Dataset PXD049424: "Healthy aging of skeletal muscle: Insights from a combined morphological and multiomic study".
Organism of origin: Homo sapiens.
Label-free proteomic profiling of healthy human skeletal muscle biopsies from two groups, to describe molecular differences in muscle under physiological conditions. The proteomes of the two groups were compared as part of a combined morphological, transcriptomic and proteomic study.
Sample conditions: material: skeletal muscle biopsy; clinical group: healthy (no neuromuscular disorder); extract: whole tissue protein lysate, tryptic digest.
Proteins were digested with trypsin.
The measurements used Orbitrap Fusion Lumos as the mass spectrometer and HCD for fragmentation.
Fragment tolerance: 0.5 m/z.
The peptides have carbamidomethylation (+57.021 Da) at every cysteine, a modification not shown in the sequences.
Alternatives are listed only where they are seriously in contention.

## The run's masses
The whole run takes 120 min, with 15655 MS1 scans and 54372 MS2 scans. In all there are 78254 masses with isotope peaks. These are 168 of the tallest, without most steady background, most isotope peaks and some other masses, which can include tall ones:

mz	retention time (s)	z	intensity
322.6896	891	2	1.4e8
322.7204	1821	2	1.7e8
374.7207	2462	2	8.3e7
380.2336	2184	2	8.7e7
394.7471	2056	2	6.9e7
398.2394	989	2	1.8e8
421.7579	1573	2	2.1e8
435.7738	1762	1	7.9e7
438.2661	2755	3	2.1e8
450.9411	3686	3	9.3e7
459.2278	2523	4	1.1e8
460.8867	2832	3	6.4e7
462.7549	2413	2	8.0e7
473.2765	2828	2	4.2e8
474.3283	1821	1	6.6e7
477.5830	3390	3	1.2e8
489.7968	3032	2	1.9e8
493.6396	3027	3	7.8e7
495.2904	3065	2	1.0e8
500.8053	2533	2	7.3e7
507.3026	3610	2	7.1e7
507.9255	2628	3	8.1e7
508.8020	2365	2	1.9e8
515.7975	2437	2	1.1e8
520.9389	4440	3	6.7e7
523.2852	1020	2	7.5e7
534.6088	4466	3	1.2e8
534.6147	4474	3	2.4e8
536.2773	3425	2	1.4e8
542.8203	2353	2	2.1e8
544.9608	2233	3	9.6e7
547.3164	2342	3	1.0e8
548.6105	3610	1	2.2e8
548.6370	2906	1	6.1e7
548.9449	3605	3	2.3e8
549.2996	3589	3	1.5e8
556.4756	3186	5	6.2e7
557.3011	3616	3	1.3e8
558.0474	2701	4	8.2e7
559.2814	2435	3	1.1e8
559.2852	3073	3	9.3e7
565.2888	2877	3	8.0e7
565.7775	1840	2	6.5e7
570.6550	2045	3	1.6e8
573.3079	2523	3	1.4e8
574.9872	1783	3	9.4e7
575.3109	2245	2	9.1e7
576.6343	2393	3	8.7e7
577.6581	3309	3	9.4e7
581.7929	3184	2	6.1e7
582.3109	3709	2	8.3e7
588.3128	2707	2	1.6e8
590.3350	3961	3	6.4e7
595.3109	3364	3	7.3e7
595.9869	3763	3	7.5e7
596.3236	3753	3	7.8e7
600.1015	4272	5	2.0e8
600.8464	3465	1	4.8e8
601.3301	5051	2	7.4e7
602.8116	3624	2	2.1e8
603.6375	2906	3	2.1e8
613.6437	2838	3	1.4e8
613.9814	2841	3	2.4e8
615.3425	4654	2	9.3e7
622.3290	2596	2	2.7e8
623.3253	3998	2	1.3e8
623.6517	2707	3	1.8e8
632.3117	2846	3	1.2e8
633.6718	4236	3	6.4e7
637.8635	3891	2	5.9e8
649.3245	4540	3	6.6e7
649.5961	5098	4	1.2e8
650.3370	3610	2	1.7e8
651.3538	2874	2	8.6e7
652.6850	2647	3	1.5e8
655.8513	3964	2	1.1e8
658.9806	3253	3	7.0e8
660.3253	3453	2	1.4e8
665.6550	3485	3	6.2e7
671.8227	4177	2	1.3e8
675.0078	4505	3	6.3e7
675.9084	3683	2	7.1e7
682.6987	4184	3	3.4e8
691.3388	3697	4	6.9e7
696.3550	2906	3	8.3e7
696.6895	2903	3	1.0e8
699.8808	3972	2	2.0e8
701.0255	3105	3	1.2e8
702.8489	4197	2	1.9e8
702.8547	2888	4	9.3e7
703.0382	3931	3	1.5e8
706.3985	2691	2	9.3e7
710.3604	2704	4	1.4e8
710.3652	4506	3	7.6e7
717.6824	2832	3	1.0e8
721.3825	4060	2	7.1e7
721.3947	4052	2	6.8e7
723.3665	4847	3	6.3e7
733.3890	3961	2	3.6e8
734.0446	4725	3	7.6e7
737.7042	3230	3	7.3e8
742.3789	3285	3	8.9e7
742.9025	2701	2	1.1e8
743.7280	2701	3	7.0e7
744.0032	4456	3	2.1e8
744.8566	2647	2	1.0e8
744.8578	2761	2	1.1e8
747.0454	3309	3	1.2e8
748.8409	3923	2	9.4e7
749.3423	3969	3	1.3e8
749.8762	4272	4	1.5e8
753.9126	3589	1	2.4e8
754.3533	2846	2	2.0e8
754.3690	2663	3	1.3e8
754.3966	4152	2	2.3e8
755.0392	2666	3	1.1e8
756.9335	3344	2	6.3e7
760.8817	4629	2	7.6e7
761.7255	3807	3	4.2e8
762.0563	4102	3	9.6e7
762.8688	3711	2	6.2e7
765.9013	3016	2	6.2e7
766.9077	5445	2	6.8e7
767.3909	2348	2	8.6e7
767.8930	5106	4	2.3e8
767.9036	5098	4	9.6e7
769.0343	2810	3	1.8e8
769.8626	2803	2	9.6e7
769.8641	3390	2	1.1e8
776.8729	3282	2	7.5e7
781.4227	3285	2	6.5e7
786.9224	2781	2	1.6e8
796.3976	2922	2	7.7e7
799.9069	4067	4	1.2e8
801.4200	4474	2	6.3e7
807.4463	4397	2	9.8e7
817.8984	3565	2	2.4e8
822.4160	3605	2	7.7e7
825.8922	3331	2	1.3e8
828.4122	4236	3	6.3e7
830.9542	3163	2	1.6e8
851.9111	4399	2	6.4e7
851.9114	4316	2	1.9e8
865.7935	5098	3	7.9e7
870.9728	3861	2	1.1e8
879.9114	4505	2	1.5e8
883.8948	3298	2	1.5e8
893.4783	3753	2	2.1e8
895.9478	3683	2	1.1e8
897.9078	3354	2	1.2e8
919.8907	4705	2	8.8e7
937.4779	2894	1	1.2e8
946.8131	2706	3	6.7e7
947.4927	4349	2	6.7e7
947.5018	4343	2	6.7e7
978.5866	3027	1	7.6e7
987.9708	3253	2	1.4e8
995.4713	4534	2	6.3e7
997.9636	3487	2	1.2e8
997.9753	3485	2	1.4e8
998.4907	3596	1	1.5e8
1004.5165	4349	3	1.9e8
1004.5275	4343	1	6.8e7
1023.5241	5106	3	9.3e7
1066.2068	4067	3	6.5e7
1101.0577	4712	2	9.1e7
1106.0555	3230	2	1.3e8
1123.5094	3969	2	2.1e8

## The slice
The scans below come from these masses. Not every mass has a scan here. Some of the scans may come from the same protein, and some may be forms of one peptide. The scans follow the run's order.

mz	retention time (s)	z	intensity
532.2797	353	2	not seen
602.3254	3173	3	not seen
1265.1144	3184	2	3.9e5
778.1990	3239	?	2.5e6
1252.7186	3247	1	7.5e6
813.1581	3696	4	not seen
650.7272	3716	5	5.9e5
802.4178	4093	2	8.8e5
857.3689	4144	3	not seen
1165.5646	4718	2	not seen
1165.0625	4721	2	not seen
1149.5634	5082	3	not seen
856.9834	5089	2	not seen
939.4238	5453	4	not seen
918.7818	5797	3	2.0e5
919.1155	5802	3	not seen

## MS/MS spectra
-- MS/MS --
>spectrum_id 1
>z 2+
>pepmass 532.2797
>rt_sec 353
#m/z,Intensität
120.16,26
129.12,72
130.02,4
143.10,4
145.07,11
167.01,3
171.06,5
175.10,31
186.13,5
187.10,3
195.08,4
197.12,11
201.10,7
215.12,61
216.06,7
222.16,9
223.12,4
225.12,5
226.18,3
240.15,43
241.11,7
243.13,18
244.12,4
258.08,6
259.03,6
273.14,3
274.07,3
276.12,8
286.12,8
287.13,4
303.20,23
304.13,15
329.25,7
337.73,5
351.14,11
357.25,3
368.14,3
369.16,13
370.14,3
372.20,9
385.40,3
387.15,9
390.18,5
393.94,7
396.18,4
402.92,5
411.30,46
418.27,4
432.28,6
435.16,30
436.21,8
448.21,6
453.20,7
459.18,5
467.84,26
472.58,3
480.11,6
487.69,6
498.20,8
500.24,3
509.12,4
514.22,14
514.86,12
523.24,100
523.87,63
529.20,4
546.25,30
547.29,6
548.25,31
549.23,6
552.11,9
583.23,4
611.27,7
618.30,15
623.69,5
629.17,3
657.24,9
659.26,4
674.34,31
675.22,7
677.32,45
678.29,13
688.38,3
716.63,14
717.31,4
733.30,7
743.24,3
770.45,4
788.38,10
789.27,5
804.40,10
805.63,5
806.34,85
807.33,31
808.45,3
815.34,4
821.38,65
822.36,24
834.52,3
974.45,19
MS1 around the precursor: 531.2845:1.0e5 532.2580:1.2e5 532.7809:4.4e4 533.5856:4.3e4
Fragment ions: {"y(1)": 175.10, "y(2)": 303.20, "y(3)": 432.28, "y(4)": 546.25, "y(5)": 674.34, "y(6)": 821.38, "y(6)(2+)": 411.30, "y(7)(2+)": 467.84, "b(2)": 243.13, "b(3)": 390.18, "y(5)-NH3": 657.24, "y(6)-NH3": 804.40, "b(2)-H2O": 225.12, "b(3)-H2O": 372.20, "b(4)-H2O": 500.24, "b(6)-H2O": 743.24, "a(2)": 215.12, "a(6)": 733.30, "parent-H2O(2+)": 523.24, "immonium F": 120.16, "y(4)+i": 547.29, "y(5)+i": 675.22, "y(6)+i": 822.36}
What it could be: {"EIFQNEKR": 0.98}

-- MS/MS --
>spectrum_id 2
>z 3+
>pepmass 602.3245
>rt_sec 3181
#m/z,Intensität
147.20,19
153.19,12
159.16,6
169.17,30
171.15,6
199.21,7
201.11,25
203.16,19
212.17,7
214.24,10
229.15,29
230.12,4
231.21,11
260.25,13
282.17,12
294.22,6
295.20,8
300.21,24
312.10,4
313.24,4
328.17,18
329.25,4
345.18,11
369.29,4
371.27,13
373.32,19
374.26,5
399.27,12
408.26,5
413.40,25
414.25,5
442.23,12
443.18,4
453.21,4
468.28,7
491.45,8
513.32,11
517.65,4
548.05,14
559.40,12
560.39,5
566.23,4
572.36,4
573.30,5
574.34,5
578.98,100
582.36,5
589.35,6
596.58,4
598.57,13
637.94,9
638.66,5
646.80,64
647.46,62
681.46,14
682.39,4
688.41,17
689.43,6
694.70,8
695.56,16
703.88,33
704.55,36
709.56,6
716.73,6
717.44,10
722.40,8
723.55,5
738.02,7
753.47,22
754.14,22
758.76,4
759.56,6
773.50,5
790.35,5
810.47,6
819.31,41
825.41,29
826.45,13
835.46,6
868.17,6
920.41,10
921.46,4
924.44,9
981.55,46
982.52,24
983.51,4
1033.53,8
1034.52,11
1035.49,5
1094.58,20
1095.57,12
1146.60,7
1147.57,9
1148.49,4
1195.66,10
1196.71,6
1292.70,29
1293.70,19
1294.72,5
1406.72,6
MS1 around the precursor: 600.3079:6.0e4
Fragment ions: {"y(1)": 147.20, "y(2)": 260.25, "y(3)": 373.32, "y(5)": 559.40, "y(6)": 688.41, "y(7)": 825.41, "y(8)": 924.44, "y(9)": 981.55, "y(9)(3+)": 328.17, "y(10)": 1094.58, "y(10)(2+)": 548.05, "y(11)": 1195.66, "y(11)(2+)": 598.57, "y(12)": 1292.70, "y(12)(2+)": 646.80, "y(13)": 1406.72, "y(13)(2+)": 703.88, "y(14)(2+)": 753.47, "y(15)(2+)": 819.31, "y(16)(3+)": 578.98, "b(2)": 169.17, "b(3)": 300.21, "b(4)": 399.27, "b(5)": 513.32, "b(15)(2+)": 773.50, "y(12)-H2O(2+)": 637.94, "b(3)-H2O": 282.17, "a(4)": 371.27, "y(3)+i": 374.26, "y(5)+i": 560.39, "y(6)+i": 689.43, "y(7)+i": 826.45, "y(9)+i": 982.52, "y(10)+i": 1095.57, "y(11)+i": 1196.71, "y(12)+i": 1293.70}
What it could be: {"APMVNPTLGVHEADLLK": 0.99}

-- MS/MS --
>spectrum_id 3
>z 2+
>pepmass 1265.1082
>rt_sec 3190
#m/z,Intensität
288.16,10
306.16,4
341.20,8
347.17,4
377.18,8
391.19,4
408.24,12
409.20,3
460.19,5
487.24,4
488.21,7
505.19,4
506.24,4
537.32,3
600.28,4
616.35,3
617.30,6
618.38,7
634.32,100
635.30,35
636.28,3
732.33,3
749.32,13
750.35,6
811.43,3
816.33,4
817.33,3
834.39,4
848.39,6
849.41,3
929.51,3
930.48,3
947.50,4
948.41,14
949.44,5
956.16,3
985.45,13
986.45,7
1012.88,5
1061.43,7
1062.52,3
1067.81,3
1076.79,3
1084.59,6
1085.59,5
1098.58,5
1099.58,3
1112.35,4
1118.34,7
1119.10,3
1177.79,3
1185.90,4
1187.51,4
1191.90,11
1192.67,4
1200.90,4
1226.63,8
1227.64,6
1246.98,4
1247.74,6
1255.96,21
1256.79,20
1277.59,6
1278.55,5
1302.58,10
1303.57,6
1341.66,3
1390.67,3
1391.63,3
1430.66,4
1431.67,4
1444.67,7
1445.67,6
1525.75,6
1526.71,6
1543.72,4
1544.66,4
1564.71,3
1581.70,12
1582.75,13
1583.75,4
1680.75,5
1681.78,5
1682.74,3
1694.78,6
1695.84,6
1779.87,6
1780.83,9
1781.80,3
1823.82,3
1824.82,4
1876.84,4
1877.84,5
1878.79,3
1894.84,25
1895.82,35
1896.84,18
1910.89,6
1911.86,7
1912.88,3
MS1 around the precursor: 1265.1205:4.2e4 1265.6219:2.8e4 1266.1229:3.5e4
Fragment ions: no assignments
What it could be: no confident match

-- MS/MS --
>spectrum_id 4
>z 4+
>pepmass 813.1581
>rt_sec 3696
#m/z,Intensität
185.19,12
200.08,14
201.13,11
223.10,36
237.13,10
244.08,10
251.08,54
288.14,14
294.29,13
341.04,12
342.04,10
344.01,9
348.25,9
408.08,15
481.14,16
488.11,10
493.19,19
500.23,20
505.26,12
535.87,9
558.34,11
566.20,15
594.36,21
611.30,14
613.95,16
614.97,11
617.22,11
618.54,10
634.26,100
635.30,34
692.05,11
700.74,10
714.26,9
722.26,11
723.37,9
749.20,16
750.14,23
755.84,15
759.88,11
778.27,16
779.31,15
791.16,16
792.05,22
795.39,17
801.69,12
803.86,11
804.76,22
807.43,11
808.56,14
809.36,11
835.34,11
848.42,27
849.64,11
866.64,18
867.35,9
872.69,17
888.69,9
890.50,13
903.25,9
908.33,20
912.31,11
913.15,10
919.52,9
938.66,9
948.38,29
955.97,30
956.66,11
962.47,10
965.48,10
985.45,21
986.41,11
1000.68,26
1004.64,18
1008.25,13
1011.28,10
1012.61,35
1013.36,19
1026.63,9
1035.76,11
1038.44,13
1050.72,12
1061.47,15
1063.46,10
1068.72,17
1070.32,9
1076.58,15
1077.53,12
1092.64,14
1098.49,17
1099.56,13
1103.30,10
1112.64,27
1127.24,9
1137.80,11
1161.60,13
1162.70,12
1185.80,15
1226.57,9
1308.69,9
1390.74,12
Fragment ions: {"y(3)": 408.08, "y(5)": 634.26, "y(6)": 749.20, "y(7)": 848.42, "y(8)": 985.45, "y(10)": 1226.57, "y(10)(2+)": 613.95, "y(20)(2+)": 1185.80, "b(2)": 251.08, "b(4)": 481.14, "b(6)": 722.26, "b(18)(2+)": 1012.61, "b(23)(2+)": 1308.69, "y(5)-NH3": 617.22, "a(2)": 223.10, "a(5)": 566.20, "y(18)(2+) or b(19)(2+)": 1076.58, "y(9) or b(10)": 1098.49, "y(5)+i": 635.30, "y(8)+i": 986.41}
What it could be: {"HLDDLKGTFAALSELHCDKLHVDPENFK": 0.99}

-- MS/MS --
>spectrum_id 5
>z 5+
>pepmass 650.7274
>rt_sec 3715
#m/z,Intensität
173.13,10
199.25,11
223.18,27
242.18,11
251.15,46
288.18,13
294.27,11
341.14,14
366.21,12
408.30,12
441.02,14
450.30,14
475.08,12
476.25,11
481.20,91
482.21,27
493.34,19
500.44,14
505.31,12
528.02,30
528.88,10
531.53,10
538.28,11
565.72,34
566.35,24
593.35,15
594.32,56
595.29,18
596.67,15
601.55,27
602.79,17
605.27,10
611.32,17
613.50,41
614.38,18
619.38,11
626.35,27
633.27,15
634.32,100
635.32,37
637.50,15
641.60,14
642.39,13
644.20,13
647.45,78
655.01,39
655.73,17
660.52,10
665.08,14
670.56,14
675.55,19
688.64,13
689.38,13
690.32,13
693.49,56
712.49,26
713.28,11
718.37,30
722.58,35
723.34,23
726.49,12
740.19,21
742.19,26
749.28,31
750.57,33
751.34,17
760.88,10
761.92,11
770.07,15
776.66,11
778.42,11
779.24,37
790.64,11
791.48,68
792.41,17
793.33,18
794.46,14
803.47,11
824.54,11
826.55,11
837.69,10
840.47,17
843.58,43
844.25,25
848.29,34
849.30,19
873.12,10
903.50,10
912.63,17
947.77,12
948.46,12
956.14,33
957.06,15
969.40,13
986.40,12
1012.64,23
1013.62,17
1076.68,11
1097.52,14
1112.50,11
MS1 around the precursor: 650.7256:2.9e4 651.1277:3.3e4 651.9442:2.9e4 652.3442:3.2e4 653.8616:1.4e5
The same neutral mass as scan 4, at another charge and at about the same time. The peaks in common include scan 4's b(2), b(4), b(18)(2+), y(3), y(5), y(6) and y(7).
Fragment ions: {"y(2)": 294.27, "y(3)": 408.30, "y(5)": 634.32, "y(6)": 749.28, "y(7)": 848.29, "y(22)(3+)": 843.58, "b(2)": 251.15, "b(3)": 366.21, "b(4)": 481.20, "b(5)": 594.32, "b(18)(2+)": 1012.64, "a(2)": 223.18, "y(18)(2+) or b(19)(2+)": 1076.68, "parent-H2O(5+)": 647.45, "b(4)+i": 482.21, "b(5)+i": 595.29, "y(5)+i": 635.32, "y(7)+i": 849.30}
What it could be: {"HLDDLKGTFAALSELHCDKLHVDPENFK": 0.99}

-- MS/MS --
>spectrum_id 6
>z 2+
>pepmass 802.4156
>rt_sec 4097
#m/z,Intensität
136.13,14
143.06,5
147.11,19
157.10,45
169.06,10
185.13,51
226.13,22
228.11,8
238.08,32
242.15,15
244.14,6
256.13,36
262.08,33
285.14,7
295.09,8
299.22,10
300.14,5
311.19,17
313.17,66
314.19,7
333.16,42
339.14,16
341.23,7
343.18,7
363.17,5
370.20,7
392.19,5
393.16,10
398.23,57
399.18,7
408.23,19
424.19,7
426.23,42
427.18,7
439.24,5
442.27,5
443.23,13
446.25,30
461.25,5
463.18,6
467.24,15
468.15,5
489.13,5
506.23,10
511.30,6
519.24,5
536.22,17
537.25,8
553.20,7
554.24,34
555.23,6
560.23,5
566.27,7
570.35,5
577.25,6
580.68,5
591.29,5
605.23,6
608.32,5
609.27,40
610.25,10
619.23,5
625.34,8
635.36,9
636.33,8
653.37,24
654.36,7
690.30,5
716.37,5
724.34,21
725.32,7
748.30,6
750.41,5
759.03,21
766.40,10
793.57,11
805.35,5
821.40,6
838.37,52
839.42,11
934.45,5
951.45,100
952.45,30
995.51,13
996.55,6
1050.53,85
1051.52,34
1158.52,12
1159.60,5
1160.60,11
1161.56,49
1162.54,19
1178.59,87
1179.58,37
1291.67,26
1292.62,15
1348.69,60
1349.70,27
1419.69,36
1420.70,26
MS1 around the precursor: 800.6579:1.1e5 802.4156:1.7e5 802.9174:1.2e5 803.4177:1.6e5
Fragment ions: {"y(1)": 147.11, "y(2)": 262.08, "y(3)": 333.16, "y(4)": 446.25, "y(5)": 609.27, "y(6)": 724.34, "y(7)": 838.37, "y(8)": 951.45, "y(9)": 1050.53, "y(10)": 1178.59, "y(11)": 1291.67, "y(12)": 1348.69, "y(13)": 1419.69, "y(14)(2+)": 759.03, "b(2)": 185.13, "b(3)": 256.13, "b(4)": 313.17, "b(5)": 426.23, "b(6)": 554.24, "b(7)": 653.37, "b(8)": 766.40, "b(10)": 995.51, "b(11)": 1158.52, "y(2)-H2O": 244.14, "y(5)-H2O": 591.29, "y(7)-NH3": 821.40, "y(8)-NH3": 934.45, "y(8)-H2O(2+)": 467.24, "y(10)-H2O": 1160.60, "y(10)-NH3": 1161.56, "b(3)-H2O": 238.08, "b(4)-H2O": 295.09, "b(5)-H2O": 408.23, "b(6)-H2O": 536.22, "b(7)-H2O": 635.36, "a(2)": 157.10, "a(3)": 228.11, "a(4)": 285.14, "a(5)": 398.23, "a(7)": 625.34, "parent-H2O(2+)": 793.57, "immonium Y": 136.13, "b(5)+i": 427.18, "b(6)+i": 555.23, "y(5)+i": 610.25, "b(7)+i": 654.36, "y(6)+i": 725.32, "y(7)+i": 839.42, "y(8)+i": 952.45, "b(10)+i": 996.55, "y(9)+i": 1051.52, "b(11)+i": 1159.60, "y(10)-NH3+i": 1162.54, "y(10)+i": 1179.58, "y(11)+i": 1292.62, "y(12)+i": 1349.70, "y(13)+i": 1420.70}
What it could be: {"SPAGLQVLNDYLADK": 0.90}

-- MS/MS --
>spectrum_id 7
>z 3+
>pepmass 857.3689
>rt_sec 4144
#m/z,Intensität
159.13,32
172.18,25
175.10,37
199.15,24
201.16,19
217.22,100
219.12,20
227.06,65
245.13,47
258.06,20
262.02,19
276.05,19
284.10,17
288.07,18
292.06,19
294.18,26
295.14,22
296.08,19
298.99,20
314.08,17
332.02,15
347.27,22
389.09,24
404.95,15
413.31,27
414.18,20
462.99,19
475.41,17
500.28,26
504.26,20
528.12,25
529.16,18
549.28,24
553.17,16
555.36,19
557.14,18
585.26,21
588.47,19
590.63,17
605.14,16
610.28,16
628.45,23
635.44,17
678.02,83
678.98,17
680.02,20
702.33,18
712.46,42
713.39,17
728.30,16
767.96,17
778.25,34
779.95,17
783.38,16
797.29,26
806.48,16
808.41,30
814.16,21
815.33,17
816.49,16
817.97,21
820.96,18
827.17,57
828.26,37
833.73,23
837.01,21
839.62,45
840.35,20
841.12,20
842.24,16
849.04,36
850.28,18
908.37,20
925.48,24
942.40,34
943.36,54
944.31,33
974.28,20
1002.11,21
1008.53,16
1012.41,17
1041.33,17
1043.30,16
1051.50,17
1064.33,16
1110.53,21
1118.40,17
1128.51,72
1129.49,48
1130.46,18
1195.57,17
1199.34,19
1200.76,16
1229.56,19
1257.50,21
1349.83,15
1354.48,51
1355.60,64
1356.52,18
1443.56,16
Fragment ions: {"y(3)": 347.27, "y(5)": 549.28, "y(6)": 712.46, "y(8)": 942.40, "y(9)": 1128.51, "y(10)": 1257.50, "y(11)": 1354.48, "y(11)(2+)": 678.02, "b(2)": 245.13, "b(7)": 797.29, "b(2)-H2O": 227.06, "b(8)-NH3": 908.37, "a(2)": 217.22, "immonium W": 159.13, "y(6)+i": 713.39}
What it could be: {"MIMSGNYQFGSPEWDDYSDTVK": 0.99}

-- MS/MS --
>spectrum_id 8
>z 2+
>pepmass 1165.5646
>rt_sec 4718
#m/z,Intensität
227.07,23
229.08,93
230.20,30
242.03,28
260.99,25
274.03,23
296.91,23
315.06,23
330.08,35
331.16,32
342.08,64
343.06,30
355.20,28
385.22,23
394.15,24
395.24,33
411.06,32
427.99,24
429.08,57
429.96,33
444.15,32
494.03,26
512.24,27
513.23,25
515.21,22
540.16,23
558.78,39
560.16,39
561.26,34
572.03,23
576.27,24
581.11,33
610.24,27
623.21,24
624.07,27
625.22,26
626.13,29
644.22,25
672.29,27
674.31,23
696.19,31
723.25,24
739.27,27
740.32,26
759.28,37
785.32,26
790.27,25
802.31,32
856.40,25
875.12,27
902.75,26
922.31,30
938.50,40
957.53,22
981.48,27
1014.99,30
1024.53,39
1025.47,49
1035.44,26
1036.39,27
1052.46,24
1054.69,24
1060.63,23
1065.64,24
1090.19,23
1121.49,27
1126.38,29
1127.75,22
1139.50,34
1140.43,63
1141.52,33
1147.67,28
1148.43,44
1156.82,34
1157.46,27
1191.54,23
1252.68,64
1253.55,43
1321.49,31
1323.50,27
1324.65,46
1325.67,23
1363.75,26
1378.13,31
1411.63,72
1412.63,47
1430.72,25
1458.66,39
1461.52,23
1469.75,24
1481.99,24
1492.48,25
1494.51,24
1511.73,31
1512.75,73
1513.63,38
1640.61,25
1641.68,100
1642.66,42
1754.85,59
Fragment ions: {"y(5)": 623.21, "y(8)": 938.50, "y(9)": 1025.47, "y(10)": 1140.43, "y(11)": 1253.55, "y(12)": 1324.65, "y(13)": 1411.63, "y(14)": 1512.75, "y(15)": 1641.68, "y(16)": 1754.85, "b(2)": 229.08, "b(3)": 342.08, "b(4)": 429.08, "b(5)": 576.27, "b(6)-NH3": 672.29, "parent-H2O(2+)": 1156.82, "y(10)+i": 1141.52, "y(12)+i": 1325.67, "y(13)+i": 1412.63, "y(14)+i": 1513.63, "y(15)+i": 1642.66}
What it could be: {"NNLSFIETSALDSTN(deam)VEEAFK": 0.60}

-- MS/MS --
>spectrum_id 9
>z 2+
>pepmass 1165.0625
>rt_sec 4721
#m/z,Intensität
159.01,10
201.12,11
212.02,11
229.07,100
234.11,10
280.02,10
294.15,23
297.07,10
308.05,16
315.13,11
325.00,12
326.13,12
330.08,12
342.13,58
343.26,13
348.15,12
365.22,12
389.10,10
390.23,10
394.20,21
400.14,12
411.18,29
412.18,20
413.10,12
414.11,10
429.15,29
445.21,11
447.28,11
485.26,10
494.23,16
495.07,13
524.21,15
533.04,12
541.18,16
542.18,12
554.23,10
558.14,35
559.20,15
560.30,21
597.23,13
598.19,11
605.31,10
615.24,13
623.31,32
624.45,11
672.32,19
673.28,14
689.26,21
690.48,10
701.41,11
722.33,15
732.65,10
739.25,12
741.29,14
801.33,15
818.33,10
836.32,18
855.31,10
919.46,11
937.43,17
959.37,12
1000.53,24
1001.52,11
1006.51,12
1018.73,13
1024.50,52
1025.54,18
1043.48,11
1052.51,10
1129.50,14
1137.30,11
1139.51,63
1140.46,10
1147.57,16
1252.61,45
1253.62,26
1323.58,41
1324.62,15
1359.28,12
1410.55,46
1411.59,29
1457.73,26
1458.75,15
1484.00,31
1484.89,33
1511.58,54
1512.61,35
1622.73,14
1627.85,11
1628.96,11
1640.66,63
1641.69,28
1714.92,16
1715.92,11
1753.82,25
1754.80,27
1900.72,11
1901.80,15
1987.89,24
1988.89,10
Fragment ions: {"y(2)": 294.15, "y(3)": 365.22, "y(4)": 494.23, "y(5)": 623.31, "y(6)": 722.33, "y(7)": 836.32, "y(8)": 937.43, "y(9)": 1024.50, "y(10)": 1139.51, "y(11)": 1252.61, "y(12)": 1323.58, "y(13)": 1410.55, "y(14)": 1511.58, "y(15)": 1640.66, "y(16)": 1753.82, "y(18)": 1987.89, "b(2)": 229.07, "b(3)": 342.13, "b(4)": 429.15, "b(6)": 689.26, "b(7)": 818.33, "b(8)": 919.46, "b(9)": 1006.51, "y(3)-NH3": 348.15, "y(15)-H2O": 1622.73, "b(2)-NH3": 212.02, "b(4)-H2O": 411.18, "b(5)-H2O": 558.14, "b(6)-NH3": 672.32, "b(7)-NH3": 801.33, "a(2)": 201.12, "y(5)+i": 624.45, "y(9)+i": 1025.54, "y(10)+i": 1140.46, "y(11)+i": 1253.62, "y(12)+i": 1324.62, "y(13)+i": 1411.59, "y(14)+i": 1512.61, "y(15)+i": 1641.69, "y(16)+i": 1754.80, "y(18)+i": 1988.89}
What it could be: {"NNLSFIETSALDSTNVEEAFK": 0.99}

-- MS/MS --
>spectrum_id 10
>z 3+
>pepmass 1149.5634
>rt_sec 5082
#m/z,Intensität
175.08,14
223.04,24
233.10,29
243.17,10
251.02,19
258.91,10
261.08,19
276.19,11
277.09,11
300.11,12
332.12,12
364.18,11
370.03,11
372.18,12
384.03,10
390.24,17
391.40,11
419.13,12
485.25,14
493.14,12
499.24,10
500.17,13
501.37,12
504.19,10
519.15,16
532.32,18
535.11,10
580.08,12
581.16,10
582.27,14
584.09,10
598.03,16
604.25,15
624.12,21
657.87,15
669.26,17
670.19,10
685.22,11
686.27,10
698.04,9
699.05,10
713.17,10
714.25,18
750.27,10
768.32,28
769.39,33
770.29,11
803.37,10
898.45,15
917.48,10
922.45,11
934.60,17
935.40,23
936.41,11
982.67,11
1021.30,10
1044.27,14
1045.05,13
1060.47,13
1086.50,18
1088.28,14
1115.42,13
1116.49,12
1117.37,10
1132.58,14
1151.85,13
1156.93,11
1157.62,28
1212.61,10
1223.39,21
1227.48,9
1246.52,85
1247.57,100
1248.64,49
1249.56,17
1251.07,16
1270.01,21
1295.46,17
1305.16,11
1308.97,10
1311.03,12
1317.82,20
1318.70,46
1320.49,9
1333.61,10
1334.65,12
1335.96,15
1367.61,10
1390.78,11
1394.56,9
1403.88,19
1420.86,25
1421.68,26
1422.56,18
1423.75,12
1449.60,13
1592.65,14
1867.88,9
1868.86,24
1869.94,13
Fragment ions: {"y(1)": 175.08, "y(6)": 769.39, "y(11)": 1246.52, "y(12)": 1333.61, "y(25)(2+)": 1317.82, "y(26)(2+)": 1367.61, "b(2)": 251.02, "b(3)": 364.18, "b(4)": 493.14, "b(6)": 713.17, "y(10)-NH3": 1132.58, "b(2)-H2O": 233.10, "a(2)": 223.04, "y(6)+i": 770.29}
What it could be: {"SYIEGYVPSQADVAVFEAVSSPPPADLCHALR with an M+1 precursor": 0.15, "SYIEGYVPSQ(deam)ADVAVFEAVSSPPPADLCHALR": 0.10}

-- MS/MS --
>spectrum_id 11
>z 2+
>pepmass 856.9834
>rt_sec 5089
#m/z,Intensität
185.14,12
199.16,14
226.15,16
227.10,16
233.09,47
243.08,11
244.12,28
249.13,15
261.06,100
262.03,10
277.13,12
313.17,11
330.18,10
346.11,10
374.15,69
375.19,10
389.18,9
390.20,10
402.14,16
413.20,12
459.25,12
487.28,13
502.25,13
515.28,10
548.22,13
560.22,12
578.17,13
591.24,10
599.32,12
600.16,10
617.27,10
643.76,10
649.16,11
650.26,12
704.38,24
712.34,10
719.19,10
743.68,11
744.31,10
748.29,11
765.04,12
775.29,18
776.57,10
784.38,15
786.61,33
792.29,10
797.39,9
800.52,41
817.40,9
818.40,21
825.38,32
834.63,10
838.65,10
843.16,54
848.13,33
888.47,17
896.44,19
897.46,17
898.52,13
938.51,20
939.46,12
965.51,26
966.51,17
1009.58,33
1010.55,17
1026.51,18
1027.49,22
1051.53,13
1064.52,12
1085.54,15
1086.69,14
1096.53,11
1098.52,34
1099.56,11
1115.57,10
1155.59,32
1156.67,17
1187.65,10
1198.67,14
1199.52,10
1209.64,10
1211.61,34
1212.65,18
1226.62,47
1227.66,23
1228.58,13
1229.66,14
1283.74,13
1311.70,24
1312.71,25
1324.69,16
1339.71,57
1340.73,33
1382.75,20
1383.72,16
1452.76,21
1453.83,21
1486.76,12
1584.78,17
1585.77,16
Fragment ions: {"y(2)": 261.06, "y(3)": 389.18, "y(4)": 502.25, "y(7)": 800.52, "b(10)": 1026.51, "b(12)": 1211.61, "b(13)": 1324.69, "b(14)": 1452.76, "y(2)-H2O": 243.08, "y(2)-NH3": 244.12, "y(5)-NH3": 599.32, "y(13)-NH3": 1382.75, "b(8)-NH3": 825.38, "b(9)-NH3": 896.44, "b(10)-NH3": 1009.58, "a(5)": 515.28, "parent-H2O(2+)": 848.13, "b(10)-NH3+i": 1010.55, "b(12)+i": 1212.65, "y(13)-NH3+i": 1383.72, "b(14)+i": 1453.83}
What it could be: {"ANKQTAEVALANLKNK": 0.90}

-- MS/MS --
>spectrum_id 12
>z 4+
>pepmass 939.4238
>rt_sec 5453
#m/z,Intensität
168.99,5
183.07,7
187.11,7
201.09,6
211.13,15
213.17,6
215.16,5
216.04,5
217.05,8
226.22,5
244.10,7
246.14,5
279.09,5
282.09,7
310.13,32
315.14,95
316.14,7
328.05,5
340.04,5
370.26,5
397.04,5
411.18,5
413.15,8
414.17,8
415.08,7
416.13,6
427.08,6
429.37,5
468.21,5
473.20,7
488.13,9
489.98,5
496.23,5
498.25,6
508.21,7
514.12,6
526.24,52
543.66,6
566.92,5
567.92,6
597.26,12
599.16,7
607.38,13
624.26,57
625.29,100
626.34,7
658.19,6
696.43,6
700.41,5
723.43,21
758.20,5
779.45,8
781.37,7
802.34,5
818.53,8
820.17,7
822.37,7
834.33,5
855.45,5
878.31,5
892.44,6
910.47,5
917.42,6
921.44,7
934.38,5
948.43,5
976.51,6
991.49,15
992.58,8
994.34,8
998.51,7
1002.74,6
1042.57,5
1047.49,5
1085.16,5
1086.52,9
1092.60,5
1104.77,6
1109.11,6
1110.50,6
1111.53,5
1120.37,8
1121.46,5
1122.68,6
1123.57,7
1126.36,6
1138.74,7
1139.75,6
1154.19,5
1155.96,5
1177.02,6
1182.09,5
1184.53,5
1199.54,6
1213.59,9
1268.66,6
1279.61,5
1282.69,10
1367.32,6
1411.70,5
Fragment ions: {"y(4)": 468.21, "y(7)": 781.37, "y(9)": 991.49, "y(10)": 1122.68, "y(11)": 1282.69, "y(12)": 1411.70, "b(2)": 244.10, "b(4)": 488.13, "b(6)": 658.19, "b(11)": 1086.52, "b(12)": 1199.54, "y(9)+i": 992.58}
What it could be: {"NEEDIGAGDQGLMFGYATDETEECMPLTIVLAHK": 0.90}

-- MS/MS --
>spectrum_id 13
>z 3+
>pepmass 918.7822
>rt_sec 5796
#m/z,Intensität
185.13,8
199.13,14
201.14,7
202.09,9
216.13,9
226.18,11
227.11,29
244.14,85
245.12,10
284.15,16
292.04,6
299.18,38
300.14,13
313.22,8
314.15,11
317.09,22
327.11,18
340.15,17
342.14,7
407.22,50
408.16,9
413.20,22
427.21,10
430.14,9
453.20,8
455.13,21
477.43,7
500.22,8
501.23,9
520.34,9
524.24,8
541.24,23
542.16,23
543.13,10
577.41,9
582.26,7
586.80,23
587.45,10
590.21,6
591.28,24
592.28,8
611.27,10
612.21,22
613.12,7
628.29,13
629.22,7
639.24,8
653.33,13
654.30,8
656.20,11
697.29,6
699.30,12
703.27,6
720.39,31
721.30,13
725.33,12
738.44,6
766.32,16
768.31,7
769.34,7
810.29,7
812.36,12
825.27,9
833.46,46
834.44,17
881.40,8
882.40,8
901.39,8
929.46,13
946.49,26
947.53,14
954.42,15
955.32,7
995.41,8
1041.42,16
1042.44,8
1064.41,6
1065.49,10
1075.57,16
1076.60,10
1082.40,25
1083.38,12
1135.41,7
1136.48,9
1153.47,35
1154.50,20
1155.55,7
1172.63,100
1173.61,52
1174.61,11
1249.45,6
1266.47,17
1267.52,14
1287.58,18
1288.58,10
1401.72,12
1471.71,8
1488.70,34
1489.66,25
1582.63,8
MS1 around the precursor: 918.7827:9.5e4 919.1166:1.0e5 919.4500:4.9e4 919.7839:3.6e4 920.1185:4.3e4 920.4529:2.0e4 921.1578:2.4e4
Fragment ions: {"y(2)": 244.14, "y(3)": 407.22, "y(4)": 520.34, "y(5)": 591.28, "y(6)": 720.39, "y(7)": 833.46, "y(8)": 946.49, "y(9)": 1075.57, "y(10)": 1172.63, "y(10)(2+)": 586.80, "y(12)": 1401.72, "y(13)": 1488.70, "y(16)(2+)": 901.39, "b(2)": 327.11, "b(3)": 455.13, "b(5)": 639.24, "b(6)": 825.27, "b(7)": 954.42, "b(8)": 1082.40, "b(9)": 1153.47, "b(10)": 1266.47, "b(13)": 1582.63, "y(2)-NH3": 227.11, "y(6)-NH3": 703.27, "y(8)-NH3": 929.46, "y(13)-NH3": 1471.71, "b(4)-H2O": 524.24, "b(8)-H2O": 1064.41, "b(9)-H2O": 1135.41, "b(9)-NH3": 1136.48, "b(10)-NH3": 1249.45, "b(12)-H2O(2+)": 725.33, "a(2)": 299.18, "a(3)": 427.21, "a(5)": 611.27, "y(3)+i": 408.16, "y(5)+i": 592.28, "y(6)+i": 721.30, "y(7)+i": 834.44, "y(8)+i": 947.53, "b(7)+i": 955.32, "y(9)+i": 1076.60, "b(8)+i": 1083.38, "b(9)+i": 1154.50, "y(10)+i": 1173.61, "b(10)+i": 1267.52, "y(13)+i": 1489.66}
What it could be: {"YYQSPWEQAISNDPELLEALYPK": 0.99}

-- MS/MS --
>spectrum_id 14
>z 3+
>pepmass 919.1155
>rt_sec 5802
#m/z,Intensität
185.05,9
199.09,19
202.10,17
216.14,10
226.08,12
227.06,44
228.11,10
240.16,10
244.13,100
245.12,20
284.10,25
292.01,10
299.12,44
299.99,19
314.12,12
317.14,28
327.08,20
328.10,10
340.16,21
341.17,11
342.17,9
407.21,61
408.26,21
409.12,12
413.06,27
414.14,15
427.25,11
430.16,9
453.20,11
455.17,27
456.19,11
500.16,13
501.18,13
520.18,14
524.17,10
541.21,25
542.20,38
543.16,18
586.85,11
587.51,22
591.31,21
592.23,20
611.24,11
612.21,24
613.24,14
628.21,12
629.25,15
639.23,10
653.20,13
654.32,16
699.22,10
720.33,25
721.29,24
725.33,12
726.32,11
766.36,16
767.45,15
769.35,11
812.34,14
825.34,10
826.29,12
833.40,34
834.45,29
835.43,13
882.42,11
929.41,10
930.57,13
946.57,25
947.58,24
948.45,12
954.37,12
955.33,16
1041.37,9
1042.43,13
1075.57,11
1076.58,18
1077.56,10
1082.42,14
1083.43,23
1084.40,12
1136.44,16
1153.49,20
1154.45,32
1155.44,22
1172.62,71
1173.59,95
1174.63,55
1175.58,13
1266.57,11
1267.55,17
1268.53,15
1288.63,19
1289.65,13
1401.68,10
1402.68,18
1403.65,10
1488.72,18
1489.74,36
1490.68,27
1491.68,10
Fragment ions: {"y(2)": 244.13, "y(3)": 407.21, "y(4)": 520.18, "y(5)": 591.31, "y(6)": 720.33, "y(7)": 833.40, "y(8)": 946.57, "y(9)": 1075.57, "y(10)": 1172.62, "y(10)(2+)": 586.85, "y(12)": 1401.68, "y(13)": 1488.72, "b(2)": 327.08, "b(3)": 455.17, "b(4)": 542.20, "b(5)": 639.23, "b(6)": 825.34, "b(7)": 954.37, "b(8)": 1082.42, "b(9)": 1153.49, "b(10)": 1266.57, "y(2)-NH3": 227.06, "b(4)-H2O": 524.17, "b(9)-NH3": 1136.44, "b(12)-H2O(2+)": 725.33, "a(2)": 299.12, "a(3)": 427.25, "a(5)": 611.24, "y(3)+i": 408.26, "b(3)+i": 456.19, "b(4)+i": 543.16}
What it could be: {"YYQSPWEQAISNDPELLEALYPK with an M+1 precursor": 0.80, "YYQSPWEQAISN(deam)DPELLEALYPK": 0.05}
A deamidated peptide is hard to tell from a heavier isotope of the unmodified one.

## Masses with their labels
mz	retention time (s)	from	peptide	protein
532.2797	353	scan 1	EIFQNEKR	NNT
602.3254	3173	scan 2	APMVNPTLGVHEADLLK	NNT
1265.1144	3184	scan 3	unassigned	-
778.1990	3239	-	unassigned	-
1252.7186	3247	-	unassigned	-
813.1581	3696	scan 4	HLDDLKGTFAALSELHCDKLHVDPENFK	HBB of Bos taurus (or a close relative), a contaminant
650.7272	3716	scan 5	HLDDLKGTFAALSELHCDKLHVDPENFK	HBB of Bos taurus (or a close relative), a contaminant
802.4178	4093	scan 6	SPAGLQVLNDYLADK	EEF1B2
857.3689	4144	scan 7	MIMSGNYQFGSPEWDDYSDTVK	PHKG1
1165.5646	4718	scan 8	NNLSFIETSALDSTN(deam)VEEAFK (uncertain)	RAB11B, if the peptide is right
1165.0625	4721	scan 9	NNLSFIETSALDSTNVEEAFK	RAB11B
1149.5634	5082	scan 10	SYIEGYVPSQADVAVFEAVSSPPPADLCHALR with an M+1 precursor (only a guess)	EEF1B2, if the peptide is right
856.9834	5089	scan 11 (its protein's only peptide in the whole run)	ANKQTAEVALANLKNK	BICD1 (rests on one peptide)
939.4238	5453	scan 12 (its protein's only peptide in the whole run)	NEEDIGAGDQGLMFGYATDETEECMPLTIVLAHK	MAT2A (rests on one peptide)
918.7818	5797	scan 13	YYQSPWEQAISNDPELLEALYPK	MYOZ2
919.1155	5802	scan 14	YYQSPWEQAISNDPELLEALYPK with an M+1 precursor (uncertain)	MYOZ2

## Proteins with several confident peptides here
- Scans 1 and 2: 2 peptides of NAD(P) transhydrogenase, mitochondrial (NNT, Q13423). These scans cover residues 64-71 and 130-146 of its 1086 residues.